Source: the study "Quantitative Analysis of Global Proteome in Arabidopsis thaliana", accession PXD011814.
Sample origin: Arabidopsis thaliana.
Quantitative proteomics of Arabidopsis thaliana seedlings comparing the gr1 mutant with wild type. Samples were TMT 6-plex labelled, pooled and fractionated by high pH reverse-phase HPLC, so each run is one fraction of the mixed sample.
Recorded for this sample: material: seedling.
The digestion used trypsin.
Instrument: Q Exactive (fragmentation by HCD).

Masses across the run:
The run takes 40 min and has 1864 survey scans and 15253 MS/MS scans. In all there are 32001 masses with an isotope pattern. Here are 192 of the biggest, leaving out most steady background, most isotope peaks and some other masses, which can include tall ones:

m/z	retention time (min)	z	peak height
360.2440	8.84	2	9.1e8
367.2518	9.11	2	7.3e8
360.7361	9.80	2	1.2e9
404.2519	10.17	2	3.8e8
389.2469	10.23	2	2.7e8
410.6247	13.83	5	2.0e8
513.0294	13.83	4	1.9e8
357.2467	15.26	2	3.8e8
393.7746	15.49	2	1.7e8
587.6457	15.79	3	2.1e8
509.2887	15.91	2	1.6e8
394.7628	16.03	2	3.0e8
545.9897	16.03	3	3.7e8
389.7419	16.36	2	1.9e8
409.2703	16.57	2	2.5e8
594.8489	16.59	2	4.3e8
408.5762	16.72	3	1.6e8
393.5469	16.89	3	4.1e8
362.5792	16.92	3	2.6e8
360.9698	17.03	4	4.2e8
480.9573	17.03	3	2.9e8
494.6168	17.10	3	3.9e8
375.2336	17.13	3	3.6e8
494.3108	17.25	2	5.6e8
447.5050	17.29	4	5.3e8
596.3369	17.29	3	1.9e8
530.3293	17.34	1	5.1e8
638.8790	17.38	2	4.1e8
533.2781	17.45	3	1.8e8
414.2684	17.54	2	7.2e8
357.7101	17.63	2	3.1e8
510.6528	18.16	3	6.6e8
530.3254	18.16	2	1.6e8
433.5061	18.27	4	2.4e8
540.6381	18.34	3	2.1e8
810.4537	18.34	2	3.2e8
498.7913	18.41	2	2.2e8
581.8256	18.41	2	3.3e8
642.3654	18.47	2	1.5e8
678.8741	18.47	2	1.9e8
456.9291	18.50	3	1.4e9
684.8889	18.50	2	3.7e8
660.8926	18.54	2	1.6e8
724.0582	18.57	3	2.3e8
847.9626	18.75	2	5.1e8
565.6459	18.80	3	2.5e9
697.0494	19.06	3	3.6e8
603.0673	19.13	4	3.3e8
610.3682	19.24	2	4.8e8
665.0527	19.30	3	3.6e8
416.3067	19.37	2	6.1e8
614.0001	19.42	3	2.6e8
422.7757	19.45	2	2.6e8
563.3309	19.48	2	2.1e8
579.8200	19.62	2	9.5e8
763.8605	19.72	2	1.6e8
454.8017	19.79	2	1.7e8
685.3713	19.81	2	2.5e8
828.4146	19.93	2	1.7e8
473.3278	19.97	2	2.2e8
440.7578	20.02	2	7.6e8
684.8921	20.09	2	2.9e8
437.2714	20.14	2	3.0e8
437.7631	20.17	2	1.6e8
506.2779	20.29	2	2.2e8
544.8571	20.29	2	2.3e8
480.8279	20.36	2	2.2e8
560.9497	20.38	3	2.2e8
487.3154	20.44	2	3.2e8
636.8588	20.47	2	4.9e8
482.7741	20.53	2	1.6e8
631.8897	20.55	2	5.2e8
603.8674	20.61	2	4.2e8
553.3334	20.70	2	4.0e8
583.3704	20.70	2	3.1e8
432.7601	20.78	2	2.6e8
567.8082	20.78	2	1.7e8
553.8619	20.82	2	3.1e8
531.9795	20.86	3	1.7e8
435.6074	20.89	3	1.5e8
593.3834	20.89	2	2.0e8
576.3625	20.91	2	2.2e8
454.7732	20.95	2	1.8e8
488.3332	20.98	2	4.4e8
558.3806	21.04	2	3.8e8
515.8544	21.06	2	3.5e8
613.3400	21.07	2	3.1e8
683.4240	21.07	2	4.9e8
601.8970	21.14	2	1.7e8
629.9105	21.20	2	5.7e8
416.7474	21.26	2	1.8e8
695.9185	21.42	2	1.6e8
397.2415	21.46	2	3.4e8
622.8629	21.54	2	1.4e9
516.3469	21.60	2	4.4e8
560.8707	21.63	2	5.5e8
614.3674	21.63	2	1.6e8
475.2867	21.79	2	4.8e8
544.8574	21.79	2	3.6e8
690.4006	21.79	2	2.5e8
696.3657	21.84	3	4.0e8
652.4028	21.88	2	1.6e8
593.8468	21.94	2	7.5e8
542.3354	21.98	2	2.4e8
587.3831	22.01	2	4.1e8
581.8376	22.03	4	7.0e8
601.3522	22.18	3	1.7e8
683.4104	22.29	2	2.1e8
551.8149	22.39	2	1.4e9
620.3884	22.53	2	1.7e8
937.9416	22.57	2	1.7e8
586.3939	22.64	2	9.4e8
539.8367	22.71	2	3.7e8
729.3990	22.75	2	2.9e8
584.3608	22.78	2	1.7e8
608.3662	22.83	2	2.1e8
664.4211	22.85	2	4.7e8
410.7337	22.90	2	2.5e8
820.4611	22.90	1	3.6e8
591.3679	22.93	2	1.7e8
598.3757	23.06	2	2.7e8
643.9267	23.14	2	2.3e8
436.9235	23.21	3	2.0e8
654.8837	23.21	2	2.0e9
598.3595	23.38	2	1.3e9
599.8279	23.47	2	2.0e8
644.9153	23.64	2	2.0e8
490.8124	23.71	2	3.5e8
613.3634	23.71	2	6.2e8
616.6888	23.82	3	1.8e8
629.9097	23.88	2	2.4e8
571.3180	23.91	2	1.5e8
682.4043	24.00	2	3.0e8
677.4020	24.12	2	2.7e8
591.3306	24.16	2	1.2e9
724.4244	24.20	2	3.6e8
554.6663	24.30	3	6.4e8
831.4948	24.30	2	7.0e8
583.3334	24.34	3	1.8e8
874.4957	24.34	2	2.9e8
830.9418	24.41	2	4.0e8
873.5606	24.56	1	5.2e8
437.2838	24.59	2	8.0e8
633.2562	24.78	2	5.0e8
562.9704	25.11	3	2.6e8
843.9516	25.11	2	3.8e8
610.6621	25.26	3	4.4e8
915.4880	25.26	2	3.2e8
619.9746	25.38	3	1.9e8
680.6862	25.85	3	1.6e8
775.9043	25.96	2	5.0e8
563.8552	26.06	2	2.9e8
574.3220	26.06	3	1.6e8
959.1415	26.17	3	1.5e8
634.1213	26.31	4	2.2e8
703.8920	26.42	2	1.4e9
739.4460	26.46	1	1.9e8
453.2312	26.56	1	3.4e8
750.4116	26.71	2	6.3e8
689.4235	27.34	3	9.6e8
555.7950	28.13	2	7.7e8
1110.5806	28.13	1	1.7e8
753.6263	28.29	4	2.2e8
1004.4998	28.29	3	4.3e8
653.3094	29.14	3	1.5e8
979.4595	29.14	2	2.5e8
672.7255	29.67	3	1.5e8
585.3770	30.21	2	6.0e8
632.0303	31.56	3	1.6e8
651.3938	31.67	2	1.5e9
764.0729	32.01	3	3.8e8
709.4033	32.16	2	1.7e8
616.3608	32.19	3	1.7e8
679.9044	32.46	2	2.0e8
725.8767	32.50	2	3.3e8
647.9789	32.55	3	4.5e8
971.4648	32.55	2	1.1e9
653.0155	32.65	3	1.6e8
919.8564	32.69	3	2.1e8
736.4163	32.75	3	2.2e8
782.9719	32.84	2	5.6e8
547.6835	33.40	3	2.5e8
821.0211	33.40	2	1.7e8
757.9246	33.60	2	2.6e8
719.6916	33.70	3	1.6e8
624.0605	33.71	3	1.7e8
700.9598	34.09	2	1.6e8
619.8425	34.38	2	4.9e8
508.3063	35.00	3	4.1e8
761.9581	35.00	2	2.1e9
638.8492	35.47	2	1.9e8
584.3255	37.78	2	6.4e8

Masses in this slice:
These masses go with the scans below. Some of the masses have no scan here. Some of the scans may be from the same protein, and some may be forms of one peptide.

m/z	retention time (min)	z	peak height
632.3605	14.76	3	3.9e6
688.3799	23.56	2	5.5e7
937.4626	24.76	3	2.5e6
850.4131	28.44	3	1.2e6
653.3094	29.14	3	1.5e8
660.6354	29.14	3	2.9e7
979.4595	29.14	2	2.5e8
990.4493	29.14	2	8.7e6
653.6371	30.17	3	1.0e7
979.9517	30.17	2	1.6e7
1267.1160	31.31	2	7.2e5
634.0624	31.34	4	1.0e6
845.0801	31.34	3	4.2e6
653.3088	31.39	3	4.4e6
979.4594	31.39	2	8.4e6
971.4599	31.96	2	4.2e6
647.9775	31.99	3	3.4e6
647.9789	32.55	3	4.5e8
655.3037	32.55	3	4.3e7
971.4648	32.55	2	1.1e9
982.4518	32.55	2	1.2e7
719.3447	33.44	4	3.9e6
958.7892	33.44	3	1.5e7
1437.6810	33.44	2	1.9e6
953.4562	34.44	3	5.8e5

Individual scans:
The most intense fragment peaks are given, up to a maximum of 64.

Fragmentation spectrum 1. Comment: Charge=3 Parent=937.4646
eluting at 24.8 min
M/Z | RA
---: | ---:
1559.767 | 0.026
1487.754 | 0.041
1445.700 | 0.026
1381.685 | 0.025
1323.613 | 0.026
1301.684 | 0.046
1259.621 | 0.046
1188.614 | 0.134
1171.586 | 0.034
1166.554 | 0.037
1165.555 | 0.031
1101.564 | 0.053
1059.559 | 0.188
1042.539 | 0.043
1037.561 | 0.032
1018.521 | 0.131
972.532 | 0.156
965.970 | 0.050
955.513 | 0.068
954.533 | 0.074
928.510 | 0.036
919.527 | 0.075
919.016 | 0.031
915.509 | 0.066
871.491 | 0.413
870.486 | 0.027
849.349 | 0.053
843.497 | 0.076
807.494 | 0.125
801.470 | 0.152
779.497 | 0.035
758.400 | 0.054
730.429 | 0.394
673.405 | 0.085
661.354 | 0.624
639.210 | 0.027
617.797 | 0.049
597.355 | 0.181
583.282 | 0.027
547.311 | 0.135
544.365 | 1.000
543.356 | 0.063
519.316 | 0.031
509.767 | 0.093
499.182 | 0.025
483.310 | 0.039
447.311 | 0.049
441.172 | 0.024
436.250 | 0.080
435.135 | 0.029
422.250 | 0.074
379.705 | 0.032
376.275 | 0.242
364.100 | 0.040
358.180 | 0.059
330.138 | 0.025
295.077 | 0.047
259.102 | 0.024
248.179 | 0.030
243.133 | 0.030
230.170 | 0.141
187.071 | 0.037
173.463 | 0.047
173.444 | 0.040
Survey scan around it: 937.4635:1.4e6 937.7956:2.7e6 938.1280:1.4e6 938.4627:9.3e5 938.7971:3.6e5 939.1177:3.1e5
Best match: (tmt)-M(ox)GINPIMM(diox)SAGELESGNAGEPAK(tmt) (prob. 0.60); else (tmt)-M(ox)GINPIM(diox)MSAGELESGNAGEPAK(tmt) (prob. 0.30)
These differ only in where the modification sits.
Protein: Ribulose bisphosphate carboxylase/oxygenase activase, chloroplastic (RCA, P10896)
Assigned peaks under the best match: 187.07 is GE internal, 230.17 is whole tag, 243.13 is EL internal, 259.10 is SGN internal, 295.08 is MM(diox) internal, 330.14 is SGNA internal, 376.28 is y1, 447.31 is y2, 483.31 is b3-CH4SO, 519.32 is a3, 544.37 is y3, 547.31 is b3, 597.36 is b4-CH4SO, 661.35 is b4, 673.41 is y4, 730.43 is y5, 758.40 is b5, 801.47 is y6, 807.49 is b6-CH4SO, 843.50 is a6, 871.49 is b6, 915.51 is y7, 954.53 is y8-H2O, 955.51 is y8-NH3, 972.53 is y8, 1042.54 is y9-NH3, 1059.56 is y9, 1101.56 is b8-CH4SO, 1165.56 is b8, 1166.55 is b8 isotope, 1171.59 is y10-NH3, 1188.61 is y10, 1301.68 is y11, 1323.61 is b10, 1445.70 is b12-CH4SO, 1487.75 is y13

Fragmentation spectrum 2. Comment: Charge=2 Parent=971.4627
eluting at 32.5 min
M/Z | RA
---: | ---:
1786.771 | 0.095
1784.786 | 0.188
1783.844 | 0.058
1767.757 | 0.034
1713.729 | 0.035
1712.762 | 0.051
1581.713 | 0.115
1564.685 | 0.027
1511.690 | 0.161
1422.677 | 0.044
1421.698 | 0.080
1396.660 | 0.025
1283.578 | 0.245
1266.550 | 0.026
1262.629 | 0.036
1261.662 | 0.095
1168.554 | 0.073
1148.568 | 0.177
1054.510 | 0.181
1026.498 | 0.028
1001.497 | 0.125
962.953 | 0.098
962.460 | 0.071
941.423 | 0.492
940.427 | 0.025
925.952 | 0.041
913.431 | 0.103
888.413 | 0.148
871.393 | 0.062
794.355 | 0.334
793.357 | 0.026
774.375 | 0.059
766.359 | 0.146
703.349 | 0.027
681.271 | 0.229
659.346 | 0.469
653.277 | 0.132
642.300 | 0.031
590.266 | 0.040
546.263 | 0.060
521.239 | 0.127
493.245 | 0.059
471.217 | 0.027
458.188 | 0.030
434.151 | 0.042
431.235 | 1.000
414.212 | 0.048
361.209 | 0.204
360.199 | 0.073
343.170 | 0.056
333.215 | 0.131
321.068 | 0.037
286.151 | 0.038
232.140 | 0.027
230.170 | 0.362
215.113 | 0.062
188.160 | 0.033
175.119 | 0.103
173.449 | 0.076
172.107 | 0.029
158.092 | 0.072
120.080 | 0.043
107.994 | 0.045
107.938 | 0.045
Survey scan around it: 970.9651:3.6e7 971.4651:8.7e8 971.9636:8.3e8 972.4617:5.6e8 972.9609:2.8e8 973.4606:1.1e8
Best match: (tmt)-MC(cam)C(cam)LFINDLDAGAGR (prob. 0.99)
Protein: Ribulose bisphosphate carboxylase/oxygenase activase, chloroplastic (RCA, P10896)
Assigned peaks: 120.08 is immonium F, 158.09 is y1-NH3, 175.12 is y1, 215.11 is y2-NH3, 230.17 is whole tag, 232.14 is y2, 286.15 is y3-NH3, 321.07 is C(cam)C(cam) internal, 333.22 is a1, 343.17 is y4-NH3, 360.20 is y4, 361.21 is b1, 414.21 is y5-NH3, 431.24 is y5, 434.15 is C(cam)C(cam)L internal, 458.19 is NDLD internal, 493.25 is a2, 521.24 is b2, 546.26 is y6, 653.28 is a3, 659.35 is y7, 681.27 is b3, 766.36 is a4, 774.38 is y8, 794.36 is b4, 871.39 is y9-NH3, 888.41 is y9, 913.43 is a5, 941.42 is b5, 962.46 is precursor-H2O++, 962.95 is precursor-NH3++, 1001.50 is y10, 1054.51 is b6, 1148.57 is y11, 1168.55 is b7, 1261.66 is y12, 1266.55 is b8-NH3, 1283.58 is b8, 1396.66 is b9, 1421.70 is y13, 1511.69 is b10, 1581.71 is y14

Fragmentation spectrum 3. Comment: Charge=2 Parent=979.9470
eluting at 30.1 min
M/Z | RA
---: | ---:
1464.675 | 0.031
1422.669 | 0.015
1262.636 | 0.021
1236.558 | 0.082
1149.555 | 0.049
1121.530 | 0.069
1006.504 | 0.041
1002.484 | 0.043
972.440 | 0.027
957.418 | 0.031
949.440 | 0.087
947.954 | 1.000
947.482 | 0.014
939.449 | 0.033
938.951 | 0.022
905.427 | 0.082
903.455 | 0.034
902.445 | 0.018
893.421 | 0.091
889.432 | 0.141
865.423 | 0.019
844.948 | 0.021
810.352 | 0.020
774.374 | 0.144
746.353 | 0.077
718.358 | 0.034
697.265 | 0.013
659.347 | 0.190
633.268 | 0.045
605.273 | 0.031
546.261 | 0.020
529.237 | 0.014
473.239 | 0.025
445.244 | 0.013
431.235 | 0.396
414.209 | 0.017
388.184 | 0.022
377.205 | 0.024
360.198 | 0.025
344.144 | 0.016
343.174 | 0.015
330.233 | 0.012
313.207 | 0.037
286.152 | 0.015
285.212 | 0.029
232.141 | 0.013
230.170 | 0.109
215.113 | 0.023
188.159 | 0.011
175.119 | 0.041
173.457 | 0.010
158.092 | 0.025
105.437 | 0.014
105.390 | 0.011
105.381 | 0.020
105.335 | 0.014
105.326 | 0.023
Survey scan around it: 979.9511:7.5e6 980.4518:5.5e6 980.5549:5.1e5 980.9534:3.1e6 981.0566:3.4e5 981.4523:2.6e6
Relative to scan 2, this peptide measures about 16.97 Da heavier. Recurring here: that scan's y1, y2, y4, y5, y6, y7 and y8.
Best match: (tmt)-M(ox)C(cam)C(cam)LFIN(deam)DLDAGAGR (prob. 0.98)
Protein: Ribulose bisphosphate carboxylase/oxygenase activase, chloroplastic (RCA, P10896)
Assigned peaks: 158.09 is y1-NH3, 175.12 is y1, 215.11 is y2-NH3, 230.17 is whole tag, 232.14 is y2, 286.15 is y3-NH3, 343.17 is y4-NH3, 344.14 is IN(deam)D internal, 360.20 is y4, 377.21 is b1, 414.21 is y5-NH3, 431.24 is y5, 473.24 is b2-CH4SO, 529.24 is y6-NH3, 546.26 is y6, 633.27 is b3-CH4SO, 659.35 is y7, 697.27 is b3, 746.35 is b4-CH4SO, 774.37 is y8, 810.35 is b4, 893.42 is b5-CH4SO, 947.95 is precursor-CH4SO++, 957.42 is b5, 1002.48 is y10, 1006.50 is b6-CH4SO, 1121.53 is b7-CH4SO, 1149.56 is y11, 1236.56 is b8-CH4SO, 1262.64 is y12, 1422.67 is y13, 1464.68 is b10-CH4SO

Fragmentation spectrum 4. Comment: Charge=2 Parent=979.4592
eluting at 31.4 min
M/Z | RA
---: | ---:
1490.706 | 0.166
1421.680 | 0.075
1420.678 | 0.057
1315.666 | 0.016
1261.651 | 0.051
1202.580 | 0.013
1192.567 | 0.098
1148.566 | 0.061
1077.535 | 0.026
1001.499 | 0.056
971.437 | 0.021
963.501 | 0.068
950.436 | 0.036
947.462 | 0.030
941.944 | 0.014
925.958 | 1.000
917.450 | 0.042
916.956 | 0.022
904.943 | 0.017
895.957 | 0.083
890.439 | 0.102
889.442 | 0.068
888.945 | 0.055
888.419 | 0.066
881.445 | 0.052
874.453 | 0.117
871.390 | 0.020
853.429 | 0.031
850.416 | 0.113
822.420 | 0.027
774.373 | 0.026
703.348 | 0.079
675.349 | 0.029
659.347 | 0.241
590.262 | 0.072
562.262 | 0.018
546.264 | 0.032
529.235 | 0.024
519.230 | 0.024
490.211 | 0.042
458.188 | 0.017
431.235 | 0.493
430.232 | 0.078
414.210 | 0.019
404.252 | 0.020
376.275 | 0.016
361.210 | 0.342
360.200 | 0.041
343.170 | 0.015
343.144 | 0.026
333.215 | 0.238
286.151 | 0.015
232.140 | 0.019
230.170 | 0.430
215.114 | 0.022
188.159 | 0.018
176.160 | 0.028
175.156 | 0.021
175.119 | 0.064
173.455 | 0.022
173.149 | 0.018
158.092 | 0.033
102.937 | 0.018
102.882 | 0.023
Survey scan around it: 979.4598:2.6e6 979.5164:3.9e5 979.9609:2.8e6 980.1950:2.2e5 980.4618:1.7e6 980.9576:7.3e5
Compared with scan 3, the neutral mass is about 0.98 Da lighter. Shared peaks include scan 3's y1, y2, y4, y5, y6, y7 and y8. Moved by the same mass: that scan's y10 to 1001.50, y11 to 1148.57, y12 to 1261.65, y13 to 1421.68.
Best match: (tmt)-M(ox)C(cam)C(cam)LFINDLDAGAGR (prob. 0.99)
Protein: Ribulose bisphosphate carboxylase/oxygenase activase, chloroplastic (RCA, P10896)
Assigned peaks: 158.09 is y1-NH3, 175.12 is y1, 215.11 is y2-NH3, 230.17 is whole tag, 232.14 is y2, 286.15 is y3-NH3, 343.17 is y4-NH3, 360.20 is y4, 414.21 is y5-NH3, 431.24 is y5, 458.19 is NDLD internal, 519.23 is b2-H2O, 529.24 is y6-NH3, 546.26 is y6, 659.35 is y7, 774.37 is y8, 871.39 is y9-NH3, 888.42 is y9, 947.46 is precursor-CH4SO++, 1001.50 is y10, 1148.57 is y11, 1261.65 is y12, 1421.68 is y13

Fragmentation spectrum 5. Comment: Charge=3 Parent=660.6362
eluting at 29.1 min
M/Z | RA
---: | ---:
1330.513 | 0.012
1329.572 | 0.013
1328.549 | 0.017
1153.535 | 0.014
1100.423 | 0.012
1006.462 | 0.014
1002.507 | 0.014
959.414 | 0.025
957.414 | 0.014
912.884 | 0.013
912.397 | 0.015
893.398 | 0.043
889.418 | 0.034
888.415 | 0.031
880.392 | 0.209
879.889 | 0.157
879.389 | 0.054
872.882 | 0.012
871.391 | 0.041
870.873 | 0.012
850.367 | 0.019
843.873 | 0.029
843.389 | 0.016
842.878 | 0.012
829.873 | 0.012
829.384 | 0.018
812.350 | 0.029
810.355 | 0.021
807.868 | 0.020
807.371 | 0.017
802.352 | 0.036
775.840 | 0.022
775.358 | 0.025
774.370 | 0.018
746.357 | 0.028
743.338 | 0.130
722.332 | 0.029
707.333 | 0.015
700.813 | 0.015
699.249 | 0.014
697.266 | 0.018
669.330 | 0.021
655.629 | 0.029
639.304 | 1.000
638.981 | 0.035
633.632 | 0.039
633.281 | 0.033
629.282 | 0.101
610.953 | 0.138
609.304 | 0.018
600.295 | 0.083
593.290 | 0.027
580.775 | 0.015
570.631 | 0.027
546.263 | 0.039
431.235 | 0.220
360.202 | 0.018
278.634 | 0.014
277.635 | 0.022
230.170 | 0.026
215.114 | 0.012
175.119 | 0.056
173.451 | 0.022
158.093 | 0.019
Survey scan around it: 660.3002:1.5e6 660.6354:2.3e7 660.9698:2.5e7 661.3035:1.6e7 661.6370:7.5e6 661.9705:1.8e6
Best match: unknown

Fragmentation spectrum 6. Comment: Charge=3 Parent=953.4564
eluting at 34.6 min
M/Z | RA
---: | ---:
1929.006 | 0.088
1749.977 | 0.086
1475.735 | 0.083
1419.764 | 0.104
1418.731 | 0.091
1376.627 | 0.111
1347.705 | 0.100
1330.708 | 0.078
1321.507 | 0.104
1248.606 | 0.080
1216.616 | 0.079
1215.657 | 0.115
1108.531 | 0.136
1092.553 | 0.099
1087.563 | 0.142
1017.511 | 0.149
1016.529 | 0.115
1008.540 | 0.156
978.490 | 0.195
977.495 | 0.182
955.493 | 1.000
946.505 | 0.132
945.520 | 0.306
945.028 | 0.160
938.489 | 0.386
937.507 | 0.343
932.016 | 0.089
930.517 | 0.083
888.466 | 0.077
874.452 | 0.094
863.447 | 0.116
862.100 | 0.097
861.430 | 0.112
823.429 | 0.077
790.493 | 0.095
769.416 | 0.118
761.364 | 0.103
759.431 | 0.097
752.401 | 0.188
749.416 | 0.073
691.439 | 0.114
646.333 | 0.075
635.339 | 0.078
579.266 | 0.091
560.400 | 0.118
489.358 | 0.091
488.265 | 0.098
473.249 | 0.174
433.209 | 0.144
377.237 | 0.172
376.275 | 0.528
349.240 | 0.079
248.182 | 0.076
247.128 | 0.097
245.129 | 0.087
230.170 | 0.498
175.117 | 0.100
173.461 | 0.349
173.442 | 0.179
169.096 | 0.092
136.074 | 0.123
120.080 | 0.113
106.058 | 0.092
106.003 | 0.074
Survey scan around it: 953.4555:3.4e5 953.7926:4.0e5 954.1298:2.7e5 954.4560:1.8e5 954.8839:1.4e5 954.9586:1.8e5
Best match: (tmt)-QYNLDNMM(ox)DGFYIAPAFMDK(tmt) (prob. 0.85)
Protein: Ribulose bisphosphate carboxylase/oxygenase activase, chloroplastic (RCA, P10896)
Assigned peaks: 120.08 is immonium F, 136.07 is immonium Y, 230.17 is whole tag, 376.28 is y1, 635.34 is b3, 769.42 is y4, 823.43 is y5-NH3, 863.45 is b5, 937.51 is y6, 977.50 is b6, 978.49 is b6 isotope, 1008.54 is y7, 1108.53 is b7
Apparently also in the isolation window: (tmt)-SGNASLEEVVMALK(tmt), charge 2, m/z 953.54; its peaks: 488.27 is b3, 489.36 is y2, 560.40 is y3, 691.44 is y4, 888.47 is b7, 1017.51 is b8

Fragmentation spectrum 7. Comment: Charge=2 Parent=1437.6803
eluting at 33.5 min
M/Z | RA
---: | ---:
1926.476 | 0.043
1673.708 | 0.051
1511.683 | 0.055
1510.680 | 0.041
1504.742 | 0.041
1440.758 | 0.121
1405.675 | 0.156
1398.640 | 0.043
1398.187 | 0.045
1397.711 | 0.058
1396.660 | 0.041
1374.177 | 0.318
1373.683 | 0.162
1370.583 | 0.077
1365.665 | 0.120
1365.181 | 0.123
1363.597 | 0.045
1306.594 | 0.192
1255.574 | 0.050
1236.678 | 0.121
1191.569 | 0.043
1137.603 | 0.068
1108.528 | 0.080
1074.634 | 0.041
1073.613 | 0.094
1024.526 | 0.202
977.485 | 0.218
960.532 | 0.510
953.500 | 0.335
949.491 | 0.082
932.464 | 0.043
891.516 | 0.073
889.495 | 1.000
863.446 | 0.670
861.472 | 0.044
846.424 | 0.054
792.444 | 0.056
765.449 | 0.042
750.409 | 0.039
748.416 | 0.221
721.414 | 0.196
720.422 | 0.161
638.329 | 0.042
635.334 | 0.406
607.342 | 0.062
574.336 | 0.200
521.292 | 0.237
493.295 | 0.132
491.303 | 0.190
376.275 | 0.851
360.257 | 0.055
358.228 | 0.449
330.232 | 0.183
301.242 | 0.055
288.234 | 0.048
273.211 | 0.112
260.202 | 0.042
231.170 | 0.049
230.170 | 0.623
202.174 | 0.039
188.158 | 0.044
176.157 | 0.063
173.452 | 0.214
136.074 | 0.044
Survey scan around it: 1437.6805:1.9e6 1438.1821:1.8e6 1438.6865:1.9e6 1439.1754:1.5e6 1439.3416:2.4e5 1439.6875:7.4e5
Compared with scan 6, the neutral mass is about 16.00 Da heavier. Shared peaks include that scan's b3, b5, b6, b7 and y1. Moved by the same mass: that scan's y6 to 953.50, y7 to 1024.53.
Best match: (tmt)-QYNLDNMM(ox)DGFYIAPAFM(ox)DK(tmt) (prob. 0.95)
Protein: Ribulose bisphosphate carboxylase/oxygenase activase, chloroplastic (RCA, P10896)
Assigned peaks: 136.07 is immonium Y, 230.17 is whole tag, 330.23 is a1, 358.23 is b1, 376.28 is y1, 491.30 is y2, 493.30 is a2, 521.29 is b2, 574.34 is y3-CH4SO, 607.34 is a3, 635.33 is b3, 638.33 is y3, 720.42 is a4, 748.42 is b4, 792.44 is y5-CH4SO, 846.42 is b5-NH3, 863.45 is b5, 889.50 is y6-CH4SO, 949.49 is a6, 953.50 is y6, 960.53 is y7-CH4SO, 977.49 is b6, 1024.53 is y7, 1073.61 is y8-CH4SO, 1108.53 is b7, 1137.60 is y8, 1191.57 is b8-CH4SO, 1236.68 is y9-CH4SO, 1255.57 is b8, 1306.59 is b9-CH4SO, 1370.58 is b9, 1405.68 is precursor-CH4SO++, 1510.68 is b11-CH4SO, 1511.68 is b11-CH4SO isotope

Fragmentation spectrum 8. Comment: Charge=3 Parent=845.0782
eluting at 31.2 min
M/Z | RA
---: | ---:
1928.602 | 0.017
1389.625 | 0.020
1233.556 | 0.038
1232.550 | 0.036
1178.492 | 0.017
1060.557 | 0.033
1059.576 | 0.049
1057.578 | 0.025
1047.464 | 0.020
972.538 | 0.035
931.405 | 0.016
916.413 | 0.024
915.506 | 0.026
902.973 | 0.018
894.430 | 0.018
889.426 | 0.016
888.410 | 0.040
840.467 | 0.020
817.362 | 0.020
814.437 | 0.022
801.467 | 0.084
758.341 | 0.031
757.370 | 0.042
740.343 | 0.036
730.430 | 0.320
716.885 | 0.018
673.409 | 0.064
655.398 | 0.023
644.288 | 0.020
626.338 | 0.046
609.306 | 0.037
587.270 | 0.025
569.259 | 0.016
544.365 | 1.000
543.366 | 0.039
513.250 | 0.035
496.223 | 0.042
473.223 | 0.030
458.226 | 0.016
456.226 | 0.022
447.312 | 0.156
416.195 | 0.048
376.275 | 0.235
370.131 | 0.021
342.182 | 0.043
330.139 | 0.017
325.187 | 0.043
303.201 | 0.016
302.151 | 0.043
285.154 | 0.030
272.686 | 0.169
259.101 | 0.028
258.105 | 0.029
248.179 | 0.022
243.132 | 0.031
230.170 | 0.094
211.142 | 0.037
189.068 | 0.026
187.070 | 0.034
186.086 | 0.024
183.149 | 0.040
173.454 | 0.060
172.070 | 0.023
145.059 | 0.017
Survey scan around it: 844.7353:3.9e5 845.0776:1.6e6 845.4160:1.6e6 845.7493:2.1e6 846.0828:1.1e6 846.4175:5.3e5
Best match: MGINPIMMSAGELESGNAGEPAK(tmt) (prob. 0.99)
Protein: Ribulose bisphosphate carboxylase/oxygenase activase, chloroplastic (RCA, P10896)
Assigned peaks: 145.06 is SG internal, 172.07 is GN internal, 183.15 is PI-CO internal, 186.09 is NA internal, 187.07 is GE internal, 189.07 is b2, 211.14 is PI internal, 230.17 is whole tag, 243.13 is EL internal, 259.10 is SGN internal, 272.69 is y3++, 285.15 is GIN internal, 302.15 is b3, 325.19 is INP internal, 330.14 is SGNA internal, 342.18 is PIM internal, 376.28 is y1, 416.20 is b4, 447.31 is y2, 456.23 is NPIM internal, 473.22 is PIMM internal, 496.22 is b5-NH3, 513.25 is b5, 544.37 is y3, 609.31 is b6-NH3, 626.34 is b6, 655.40 is y4-H2O, 673.41 is y4, 730.43 is y5, 740.34 is b7-NH3, 757.37 is b7, 801.47 is y6, 888.41 is b8, 915.51 is y7, 972.54 is y8, 1059.58 is y9, 1232.55 is b12, 1233.56 is b12 isotope

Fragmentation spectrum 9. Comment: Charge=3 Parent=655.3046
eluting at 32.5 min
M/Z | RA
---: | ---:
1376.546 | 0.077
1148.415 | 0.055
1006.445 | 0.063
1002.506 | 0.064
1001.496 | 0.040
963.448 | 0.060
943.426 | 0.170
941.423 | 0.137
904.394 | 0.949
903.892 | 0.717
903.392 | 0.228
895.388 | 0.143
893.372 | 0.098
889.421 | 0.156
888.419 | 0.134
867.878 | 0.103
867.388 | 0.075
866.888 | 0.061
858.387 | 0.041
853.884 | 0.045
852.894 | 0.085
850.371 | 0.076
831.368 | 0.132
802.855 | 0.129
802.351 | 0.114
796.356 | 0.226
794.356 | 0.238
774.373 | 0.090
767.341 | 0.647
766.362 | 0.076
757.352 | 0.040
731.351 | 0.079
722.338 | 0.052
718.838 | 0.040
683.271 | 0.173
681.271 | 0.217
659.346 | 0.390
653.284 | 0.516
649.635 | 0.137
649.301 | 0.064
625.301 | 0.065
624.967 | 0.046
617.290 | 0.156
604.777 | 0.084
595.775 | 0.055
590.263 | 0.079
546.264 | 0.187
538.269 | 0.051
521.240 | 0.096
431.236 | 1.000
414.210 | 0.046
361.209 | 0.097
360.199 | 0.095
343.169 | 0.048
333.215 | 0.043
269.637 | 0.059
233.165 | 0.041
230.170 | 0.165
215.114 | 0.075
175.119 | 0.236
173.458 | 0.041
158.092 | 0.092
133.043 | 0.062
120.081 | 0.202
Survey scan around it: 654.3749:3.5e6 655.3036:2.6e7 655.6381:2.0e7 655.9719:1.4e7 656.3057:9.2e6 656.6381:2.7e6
Compared with scan 2, this peptide measures about 21.98 Da heavier. The peaks in common include scan 2's b3, b4, b5, y1, y4, y5, y6 and y7. Shifted by that mass: scan 2's y8 to 796.36.
Best match: (tmt)-MC(cam)C(cam)LFINDLDAGAGR and a sodium ion in place of a proton (+21.982 Da), position not fixed by the fragments (prob. 0.90)
Protein: Ribulose bisphosphate carboxylase/oxygenase activase, chloroplastic (RCA, P10896)
Assigned peaks: 120.08 is immonium F, 133.04 is immonium C(cam), 158.09 is y1-NH3, 175.12 is y1, 215.11 is y2-NH3, 230.17 is whole tag, 333.22 is a1, 343.17 is y4-NH3, 360.20 is y4, 361.21 is b1, 414.21 is y5-NH3, 431.24 is y5, 521.24 is b2, 546.26 is y6, 649.30 is precursor-H2O+++, 649.64 is precursor-NH3+++, 659.35 is y7, 681.27 is b3, 722.34 is y13++, 766.36 is a4, 794.36 is b4, 796.36 is y8, 802.35 is y14++, 802.86 is y14++ isotope, 893.37 is y9-NH3, 941.42 is b5

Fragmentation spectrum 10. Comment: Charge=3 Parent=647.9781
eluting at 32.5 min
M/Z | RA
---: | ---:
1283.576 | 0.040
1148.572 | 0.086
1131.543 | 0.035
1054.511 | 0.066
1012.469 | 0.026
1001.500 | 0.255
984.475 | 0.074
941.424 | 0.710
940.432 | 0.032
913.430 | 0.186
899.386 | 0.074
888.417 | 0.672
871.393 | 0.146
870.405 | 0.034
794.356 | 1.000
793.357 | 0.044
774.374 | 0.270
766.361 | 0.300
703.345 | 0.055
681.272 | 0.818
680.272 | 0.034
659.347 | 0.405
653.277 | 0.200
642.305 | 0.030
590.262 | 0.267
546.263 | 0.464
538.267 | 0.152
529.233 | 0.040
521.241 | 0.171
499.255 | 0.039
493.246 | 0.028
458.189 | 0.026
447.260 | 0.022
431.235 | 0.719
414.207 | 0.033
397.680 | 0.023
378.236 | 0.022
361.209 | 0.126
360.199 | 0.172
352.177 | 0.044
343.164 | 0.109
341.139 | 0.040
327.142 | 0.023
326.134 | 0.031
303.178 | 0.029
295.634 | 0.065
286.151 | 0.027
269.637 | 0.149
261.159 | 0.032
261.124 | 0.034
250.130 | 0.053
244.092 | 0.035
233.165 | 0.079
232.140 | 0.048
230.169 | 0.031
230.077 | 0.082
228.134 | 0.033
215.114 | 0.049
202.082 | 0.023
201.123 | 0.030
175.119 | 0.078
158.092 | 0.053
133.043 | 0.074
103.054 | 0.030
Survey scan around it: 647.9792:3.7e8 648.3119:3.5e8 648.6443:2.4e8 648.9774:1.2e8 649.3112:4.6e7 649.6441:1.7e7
Same neutral mass as scan 2, at another charge and at about the same time. The peaks in common include scan 2's y4, y5, y6, y7, y8, y9, y10 and y11.
Best match: (tmt)-MC(cam)C(cam)LFINDLDAGAGR (prob. 0.99)
Protein: Ribulose bisphosphate carboxylase/oxygenase activase, chloroplastic (RCA, P10896)
Assigned peaks: 133.04 is immonium C(cam), 158.09 is y1-NH3, 175.12 is y1, 202.08 is ND-CO internal, 215.11 is y2-NH3, 228.13 is IN internal, 230.08 is ND internal, 230.17 is whole tag, 232.14 is y2, 233.17 is LF-CO internal, 244.09 is DAG internal, 261.16 is LF internal, 286.15 is y3-NH3, 303.18 is y3, 343.16 is IND internal, 360.20 is y4, 361.21 is b1, 414.21 is y5-NH3, 431.24 is y5, 458.19 is NDLD internal, 493.25 is a2, 521.24 is b2, 529.23 is y6-NH3, 546.26 is y6, 642.31 is precursor-NH3+++, 653.28 is a3, 659.35 is y7, 681.27 is b3, 766.36 is a4, 774.37 is y8, 794.36 is b4, 870.41 is y9-H2O, 871.39 is y9-NH3, 888.42 is y9, 913.43 is a5, 941.42 is b5, 984.48 is y10-NH3, 1001.50 is y10, 1054.51 is b6, 1131.54 is y11-NH3, 1148.57 is y11, 1283.58 is b8

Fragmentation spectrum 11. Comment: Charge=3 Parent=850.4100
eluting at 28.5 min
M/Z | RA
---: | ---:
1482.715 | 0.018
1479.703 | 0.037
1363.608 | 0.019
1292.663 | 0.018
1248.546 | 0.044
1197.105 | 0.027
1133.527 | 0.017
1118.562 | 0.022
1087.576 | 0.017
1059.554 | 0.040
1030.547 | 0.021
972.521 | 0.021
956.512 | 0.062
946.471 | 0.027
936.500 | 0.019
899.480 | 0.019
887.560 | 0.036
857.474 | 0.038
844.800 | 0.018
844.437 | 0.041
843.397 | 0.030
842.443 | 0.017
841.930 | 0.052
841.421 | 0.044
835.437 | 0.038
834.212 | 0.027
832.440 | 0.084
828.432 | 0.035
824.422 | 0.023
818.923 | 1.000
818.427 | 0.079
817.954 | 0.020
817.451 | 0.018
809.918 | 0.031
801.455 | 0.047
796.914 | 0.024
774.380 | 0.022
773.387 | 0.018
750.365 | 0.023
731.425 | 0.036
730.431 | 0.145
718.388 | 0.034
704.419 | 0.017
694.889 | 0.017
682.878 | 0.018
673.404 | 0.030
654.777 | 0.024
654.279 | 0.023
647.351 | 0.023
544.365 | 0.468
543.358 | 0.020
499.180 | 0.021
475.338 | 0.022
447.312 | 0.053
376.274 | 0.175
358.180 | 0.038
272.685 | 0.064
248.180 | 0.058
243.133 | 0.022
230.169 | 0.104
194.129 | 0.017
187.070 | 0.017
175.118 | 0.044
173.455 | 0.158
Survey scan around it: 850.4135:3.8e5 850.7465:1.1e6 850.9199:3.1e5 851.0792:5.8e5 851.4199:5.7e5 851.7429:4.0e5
Best match: MGINPIM(ox)MSAGELESGNAGEPAK(tmt) (prob. 0.40); else MGINPIMM(ox)SAGELESGNAGEPAK(tmt) (prob. 0.35); else M(ox)GINPIMMSAGELESGNAGEPAK(tmt) (prob. 0.15)
These differ only in where the modification sits.
Protein: Ribulose bisphosphate carboxylase/oxygenase activase, chloroplastic (RCA, P10896)
Assigned peaks under the best match: 230.17 is whole tag, 272.69 is y3++, 358.18 is PIM(ox) internal, 376.27 is y1, 447.31 is y2, 544.37 is y3, 673.40 is y4, 730.43 is y5, 801.46 is y6, 972.52 is y8, 1059.55 is y9, 1248.55 is b12

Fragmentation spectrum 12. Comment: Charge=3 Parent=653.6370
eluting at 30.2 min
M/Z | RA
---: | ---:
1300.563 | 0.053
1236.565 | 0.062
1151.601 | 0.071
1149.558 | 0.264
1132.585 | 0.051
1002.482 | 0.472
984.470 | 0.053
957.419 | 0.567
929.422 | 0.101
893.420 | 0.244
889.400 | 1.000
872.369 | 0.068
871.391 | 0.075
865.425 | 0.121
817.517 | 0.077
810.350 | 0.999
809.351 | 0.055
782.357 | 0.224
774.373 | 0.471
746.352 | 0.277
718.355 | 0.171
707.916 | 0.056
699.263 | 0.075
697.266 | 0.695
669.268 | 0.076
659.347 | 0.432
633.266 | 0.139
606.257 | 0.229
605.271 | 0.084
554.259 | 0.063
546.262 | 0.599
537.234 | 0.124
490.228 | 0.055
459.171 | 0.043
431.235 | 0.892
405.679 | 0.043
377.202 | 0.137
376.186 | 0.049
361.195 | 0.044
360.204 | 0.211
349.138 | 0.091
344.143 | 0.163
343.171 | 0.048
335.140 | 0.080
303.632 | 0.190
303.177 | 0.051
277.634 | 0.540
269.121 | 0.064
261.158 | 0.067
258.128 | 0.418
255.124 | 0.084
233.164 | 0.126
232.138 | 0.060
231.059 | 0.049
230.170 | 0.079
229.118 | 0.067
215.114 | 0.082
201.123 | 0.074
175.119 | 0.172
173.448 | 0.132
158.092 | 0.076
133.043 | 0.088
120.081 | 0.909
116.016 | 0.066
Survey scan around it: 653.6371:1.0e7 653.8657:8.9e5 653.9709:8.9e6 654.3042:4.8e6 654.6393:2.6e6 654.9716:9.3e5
Same neutral mass as scan 3, at another charge and at about the same time. The peaks in common include scan 3's y2, y4, y5, y6, y7, y8, y10 and y11.
Best match: (tmt)-M(ox)C(cam)C(cam)LFIN(deam)DLDAGAGR (prob. 0.99)
Protein: Ribulose bisphosphate carboxylase/oxygenase activase, chloroplastic (RCA, P10896)
Assigned peaks: 120.08 is immonium F, 133.04 is immonium C(cam), 158.09 is y1-NH3, 175.12 is y1, 201.12 is IN(deam)-CO internal, 215.11 is y2-NH3, 229.12 is IN(deam) internal, 230.17 is whole tag, 231.06 is N(deam)D internal, 232.14 is y2, 233.16 is LF-CO internal, 261.16 is LF internal, 303.18 is y3, 343.17 is y4-NH3, 344.14 is IN(deam)D internal, 360.20 is y4, 376.19 is FIN(deam) internal, 377.20 is b1, 431.24 is y5, 459.17 is N(deam)DLD internal, 537.23 is b2, 546.26 is y6, 633.27 is b3-CH4SO, 659.35 is y7, 669.27 is a3, 697.27 is b3, 746.35 is b4-CH4SO, 774.37 is y8, 782.36 is a4, 810.35 is b4, 871.39 is y9-H2O, 872.37 is y9-NH3, 889.40 is y9, 893.42 is b5-CH4SO, 929.42 is a5, 957.42 is b5, 984.47 is y10-H2O, 1002.48 is y10, 1149.56 is y11, 1236.57 is b8-CH4SO, 1300.56 is b8

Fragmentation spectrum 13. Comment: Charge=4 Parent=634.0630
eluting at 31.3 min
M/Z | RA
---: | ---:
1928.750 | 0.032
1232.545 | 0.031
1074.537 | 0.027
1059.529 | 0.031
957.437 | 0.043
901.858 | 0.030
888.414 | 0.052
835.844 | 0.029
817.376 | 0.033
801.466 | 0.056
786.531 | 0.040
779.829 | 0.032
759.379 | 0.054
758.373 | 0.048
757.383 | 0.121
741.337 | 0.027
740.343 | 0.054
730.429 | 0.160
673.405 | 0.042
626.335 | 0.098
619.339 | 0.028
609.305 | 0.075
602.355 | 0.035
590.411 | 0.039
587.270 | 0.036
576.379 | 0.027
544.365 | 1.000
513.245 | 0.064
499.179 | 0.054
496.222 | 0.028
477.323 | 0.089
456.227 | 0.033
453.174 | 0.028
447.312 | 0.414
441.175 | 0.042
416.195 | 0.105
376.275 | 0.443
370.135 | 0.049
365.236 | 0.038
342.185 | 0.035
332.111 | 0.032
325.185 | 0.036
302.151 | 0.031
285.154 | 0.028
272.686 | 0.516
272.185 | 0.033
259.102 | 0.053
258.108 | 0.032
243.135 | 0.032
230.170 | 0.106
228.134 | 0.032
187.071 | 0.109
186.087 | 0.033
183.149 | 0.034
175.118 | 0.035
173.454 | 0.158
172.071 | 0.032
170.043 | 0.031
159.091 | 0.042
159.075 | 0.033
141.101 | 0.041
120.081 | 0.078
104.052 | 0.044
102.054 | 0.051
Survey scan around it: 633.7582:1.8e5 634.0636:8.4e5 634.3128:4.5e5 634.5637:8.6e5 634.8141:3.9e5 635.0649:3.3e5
Same neutral mass as scan 8, in a different charge state and at about the same time. The peaks in common include that scan's b12, y1, y2, y3, y3++, y4, y5 and y6.
Best match: MGINPIMMSAGELESGNAGEPAK(tmt) (prob. 0.99)
Protein: Ribulose bisphosphate carboxylase/oxygenase activase, chloroplastic (RCA, P10896)
Assigned peaks: 102.05 is immonium E, 104.05 is immonium M, 159.08 is SA internal, 172.07 is GN internal, 186.09 is NA internal, 187.07 is GE internal, 228.13 is IN internal, 230.17 is whole tag, 243.14 is EL internal, 258.11 is AGE internal, 259.10 is SGN internal, 272.69 is y3++, 285.15 is GIN internal, 302.15 is b3, 325.19 is INP internal, 342.19 is PIM internal, 376.28 is y1, 416.20 is b4, 447.31 is y2, 456.23 is NPIM internal, 496.22 is b5-NH3, 513.25 is b5, 544.37 is y3, 609.31 is b6-NH3, 626.34 is b6, 673.41 is y4, 730.43 is y5, 740.34 is b7-NH3, 801.47 is y6, 888.41 is b8, 957.44 is b9-H2O, 1059.53 is y19++, 1232.55 is b12

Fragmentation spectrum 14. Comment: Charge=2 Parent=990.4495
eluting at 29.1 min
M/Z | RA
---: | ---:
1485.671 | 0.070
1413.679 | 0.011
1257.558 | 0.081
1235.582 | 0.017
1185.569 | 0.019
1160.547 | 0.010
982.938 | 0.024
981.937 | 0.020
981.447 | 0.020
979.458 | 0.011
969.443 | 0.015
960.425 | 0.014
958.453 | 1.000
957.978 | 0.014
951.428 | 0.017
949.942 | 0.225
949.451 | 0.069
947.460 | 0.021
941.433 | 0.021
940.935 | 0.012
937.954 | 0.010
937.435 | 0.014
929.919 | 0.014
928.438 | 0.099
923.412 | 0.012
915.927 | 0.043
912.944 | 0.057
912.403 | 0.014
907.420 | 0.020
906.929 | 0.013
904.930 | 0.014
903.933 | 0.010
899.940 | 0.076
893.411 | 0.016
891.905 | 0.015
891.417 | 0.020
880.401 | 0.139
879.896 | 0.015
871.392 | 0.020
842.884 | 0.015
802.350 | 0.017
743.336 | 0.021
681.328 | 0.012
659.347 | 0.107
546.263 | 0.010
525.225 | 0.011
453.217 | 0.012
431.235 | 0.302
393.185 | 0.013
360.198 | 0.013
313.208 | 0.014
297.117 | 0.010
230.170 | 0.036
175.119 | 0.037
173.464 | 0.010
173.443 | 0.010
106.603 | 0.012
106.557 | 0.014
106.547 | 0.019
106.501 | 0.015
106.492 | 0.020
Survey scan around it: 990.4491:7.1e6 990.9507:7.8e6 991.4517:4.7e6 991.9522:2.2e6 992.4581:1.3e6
Best match: (tmt)-M(ox)C(cam)C(cam)LFINDLDAGAGR + a sodium ion in place of a proton (+21.982 Da) (site open) (prob. 0.40)
Protein: Ribulose bisphosphate carboxylase/oxygenase activase, chloroplastic (RCA, P10896), if the peptide is right
Assigned peaks: 175.12 is y1, 230.17 is whole tag, 360.20 is y4, 431.24 is y5, 546.26 is y6, 659.35 is y7, 802.35 is y14++, 958.45 is precursor-CH4SO++, 981.45 is precursor-H2O++, 981.94 is precursor-NH3++, 1257.56 is b8-CH4SO, 1485.67 is b10-CH4SO

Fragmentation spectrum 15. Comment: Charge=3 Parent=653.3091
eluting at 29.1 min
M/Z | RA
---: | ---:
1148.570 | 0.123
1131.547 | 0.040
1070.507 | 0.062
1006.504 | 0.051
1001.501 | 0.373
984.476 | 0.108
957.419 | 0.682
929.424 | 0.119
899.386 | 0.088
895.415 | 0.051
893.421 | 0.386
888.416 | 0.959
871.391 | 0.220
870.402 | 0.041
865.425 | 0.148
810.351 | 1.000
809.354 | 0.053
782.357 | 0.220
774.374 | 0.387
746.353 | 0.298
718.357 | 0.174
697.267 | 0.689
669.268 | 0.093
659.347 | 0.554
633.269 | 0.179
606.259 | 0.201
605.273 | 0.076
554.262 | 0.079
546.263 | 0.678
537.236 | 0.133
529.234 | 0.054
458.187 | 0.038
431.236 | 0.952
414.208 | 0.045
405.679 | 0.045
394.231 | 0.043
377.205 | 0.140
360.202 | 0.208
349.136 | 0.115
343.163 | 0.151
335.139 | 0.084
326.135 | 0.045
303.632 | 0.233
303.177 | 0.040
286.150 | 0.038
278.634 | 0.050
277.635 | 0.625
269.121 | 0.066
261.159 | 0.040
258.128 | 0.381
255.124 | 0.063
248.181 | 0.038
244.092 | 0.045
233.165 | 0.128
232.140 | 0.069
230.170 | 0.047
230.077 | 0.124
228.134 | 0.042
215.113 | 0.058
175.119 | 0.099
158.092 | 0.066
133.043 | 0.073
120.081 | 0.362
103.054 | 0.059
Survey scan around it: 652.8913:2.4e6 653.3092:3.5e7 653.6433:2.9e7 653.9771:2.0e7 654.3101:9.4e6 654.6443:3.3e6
Same neutral mass as scan 4, at another charge, but 2 min earlier. Shared peaks include scan 4's y4, y5, y6, y7, y8, y9, y10 and y11.
Best match: (tmt)-M(ox)C(cam)C(cam)LFINDLDAGAGR (prob. 0.99)
Protein: Ribulose bisphosphate carboxylase/oxygenase activase, chloroplastic (RCA, P10896)
Assigned peaks: 120.08 is immonium F, 133.04 is immonium C(cam), 158.09 is y1-NH3, 175.12 is y1, 215.11 is y2-NH3, 228.13 is IN internal, 230.08 is ND internal, 230.17 is whole tag, 232.14 is y2, 233.17 is LF-CO internal, 244.09 is DAG internal, 261.16 is LF internal, 286.15 is y3-NH3, 303.18 is y3, 343.16 is IND internal, 360.20 is y4, 377.21 is b1, 414.21 is y5-NH3, 431.24 is y5, 458.19 is NDLD internal, 529.23 is y6-NH3, 537.24 is b2, 546.26 is y6, 633.27 is b3-CH4SO, 659.35 is y7, 669.27 is a3, 697.27 is b3, 746.35 is b4-CH4SO, 774.37 is y8, 782.36 is y14-H2O++, 810.35 is b4, 870.40 is y9-H2O, 871.39 is y9-NH3, 888.42 is y9, 893.42 is b5-CH4SO, 929.42 is a5, 957.42 is b5, 984.48 is y10-NH3, 1001.50 is y10, 1006.50 is b6-CH4SO, 1070.51 is b6, 1131.55 is y11-NH3, 1148.57 is y11

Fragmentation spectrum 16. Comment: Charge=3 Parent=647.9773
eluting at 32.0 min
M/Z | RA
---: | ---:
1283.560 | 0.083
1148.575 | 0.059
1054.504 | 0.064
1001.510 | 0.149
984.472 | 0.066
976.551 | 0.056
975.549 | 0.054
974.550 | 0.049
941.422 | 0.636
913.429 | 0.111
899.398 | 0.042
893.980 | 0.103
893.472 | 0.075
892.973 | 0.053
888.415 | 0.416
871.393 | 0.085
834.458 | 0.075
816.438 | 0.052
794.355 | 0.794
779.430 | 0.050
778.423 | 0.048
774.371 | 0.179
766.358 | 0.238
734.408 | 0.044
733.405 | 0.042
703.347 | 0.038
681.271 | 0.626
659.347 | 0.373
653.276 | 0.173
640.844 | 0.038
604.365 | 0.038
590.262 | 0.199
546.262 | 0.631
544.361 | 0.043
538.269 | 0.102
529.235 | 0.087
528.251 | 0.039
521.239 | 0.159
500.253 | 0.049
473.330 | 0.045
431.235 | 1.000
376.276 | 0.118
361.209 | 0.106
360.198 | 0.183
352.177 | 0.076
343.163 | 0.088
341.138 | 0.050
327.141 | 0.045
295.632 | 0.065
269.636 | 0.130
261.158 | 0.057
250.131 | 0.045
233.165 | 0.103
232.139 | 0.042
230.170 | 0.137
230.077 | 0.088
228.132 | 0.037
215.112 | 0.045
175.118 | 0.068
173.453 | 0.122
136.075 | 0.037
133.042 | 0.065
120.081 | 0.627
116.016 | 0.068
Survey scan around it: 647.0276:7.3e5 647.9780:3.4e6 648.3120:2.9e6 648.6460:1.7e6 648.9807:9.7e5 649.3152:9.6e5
The same neutral mass as scan 2, at another charge. Shared peaks include that scan's y2, y4, y5, y6, y7, y8, y9 and y11.
Best match: (tmt)-MC(cam)C(cam)LFINDLDAGAGR (prob. 0.99)
Protein: Ribulose bisphosphate carboxylase/oxygenase activase, chloroplastic (RCA, P10896)
Assigned peaks: 120.08 is immonium F, 133.04 is immonium C(cam), 175.12 is y1, 215.11 is y2-NH3, 228.13 is IN internal, 230.08 is ND internal, 230.17 is whole tag, 232.14 is y2, 233.17 is LF-CO internal, 261.16 is LF internal, 343.16 is IND internal, 360.20 is y4, 361.21 is b1, 431.24 is y5, 521.24 is b2, 528.25 is y6-H2O, 529.24 is y6-NH3, 546.26 is y6, 653.28 is a3, 659.35 is y7, 681.27 is b3, 766.36 is a4, 774.37 is y8, 794.36 is b4, 871.39 is y9-NH3, 888.42 is y9, 913.43 is a5, 941.42 is b5, 984.47 is y10-NH3, 1054.50 is b6, 1148.58 is y11

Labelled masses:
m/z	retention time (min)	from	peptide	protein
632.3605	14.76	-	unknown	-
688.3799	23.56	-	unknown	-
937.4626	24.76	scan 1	(tmt)-M(ox)GINPIMM(diox)SAGELESGNAGEPAK(tmt) (site uncertain)	RCA
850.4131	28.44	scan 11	MGINPIM(ox)MSAGELESGNAGEPAK(tmt) (site uncertain)	RCA
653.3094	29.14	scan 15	(tmt)-M(ox)C(cam)C(cam)LFINDLDAGAGR	RCA
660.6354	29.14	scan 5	unknown	-
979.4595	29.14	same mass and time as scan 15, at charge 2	(tmt)-M(ox)C(cam)C(cam)LFINDLDAGAGR	RCA
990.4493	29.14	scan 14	(tmt)-M(ox)C(cam)C(cam)LFINDLDAGAGR plus a sodium ion in place of a proton (+21.982 Da), site not determined (only a guess)	RCA, if the peptide is right
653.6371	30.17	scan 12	(tmt)-M(ox)C(cam)C(cam)LFIN(deam)DLDAGAGR	RCA
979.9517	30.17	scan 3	(tmt)-M(ox)C(cam)C(cam)LFIN(deam)DLDAGAGR	RCA
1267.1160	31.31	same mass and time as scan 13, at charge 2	MGINPIMMSAGELESGNAGEPAK(tmt)	RCA
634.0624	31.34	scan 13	MGINPIMMSAGELESGNAGEPAK(tmt)	RCA
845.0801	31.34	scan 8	MGINPIMMSAGELESGNAGEPAK(tmt)	RCA
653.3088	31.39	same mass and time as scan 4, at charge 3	(tmt)-M(ox)C(cam)C(cam)LFINDLDAGAGR	RCA
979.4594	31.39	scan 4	(tmt)-M(ox)C(cam)C(cam)LFINDLDAGAGR	RCA
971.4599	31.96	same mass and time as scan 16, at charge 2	(tmt)-MC(cam)C(cam)LFINDLDAGAGR	RCA
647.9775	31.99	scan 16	(tmt)-MC(cam)C(cam)LFINDLDAGAGR	RCA
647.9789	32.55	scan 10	(tmt)-MC(cam)C(cam)LFINDLDAGAGR	RCA
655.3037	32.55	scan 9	(tmt)-MC(cam)C(cam)LFINDLDAGAGR + a sodium ion in place of a proton (+21.982 Da) (site open)	RCA
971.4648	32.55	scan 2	(tmt)-MC(cam)C(cam)LFINDLDAGAGR	RCA
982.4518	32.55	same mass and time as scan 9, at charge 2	(tmt)-MC(cam)C(cam)LFINDLDAGAGR + a sodium ion in place of a proton (+21.982 Da) (site open)	RCA
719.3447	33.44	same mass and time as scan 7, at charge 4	(tmt)-QYNLDNMM(ox)DGFYIAPAFM(ox)DK(tmt)	RCA
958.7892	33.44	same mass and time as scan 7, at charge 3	(tmt)-QYNLDNMM(ox)DGFYIAPAFM(ox)DK(tmt)	RCA
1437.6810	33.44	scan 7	(tmt)-QYNLDNMM(ox)DGFYIAPAFM(ox)DK(tmt)	RCA
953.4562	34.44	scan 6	(tmt)-QYNLDNMM(ox)DGFYIAPAFMDK(tmt)	RCA

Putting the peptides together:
- Scans 1, 2, 3, 4, 6, 7, 8, 9, 10, 11, 12, 13, 15 and 16: 3 peptides of Ribulose bisphosphate carboxylase/oxygenase activase, chloroplastic (RCA, P10896). These scans cover residues 121-140, 182-204 and 222-236 of its 474 residues. Scan 14 may belong here too.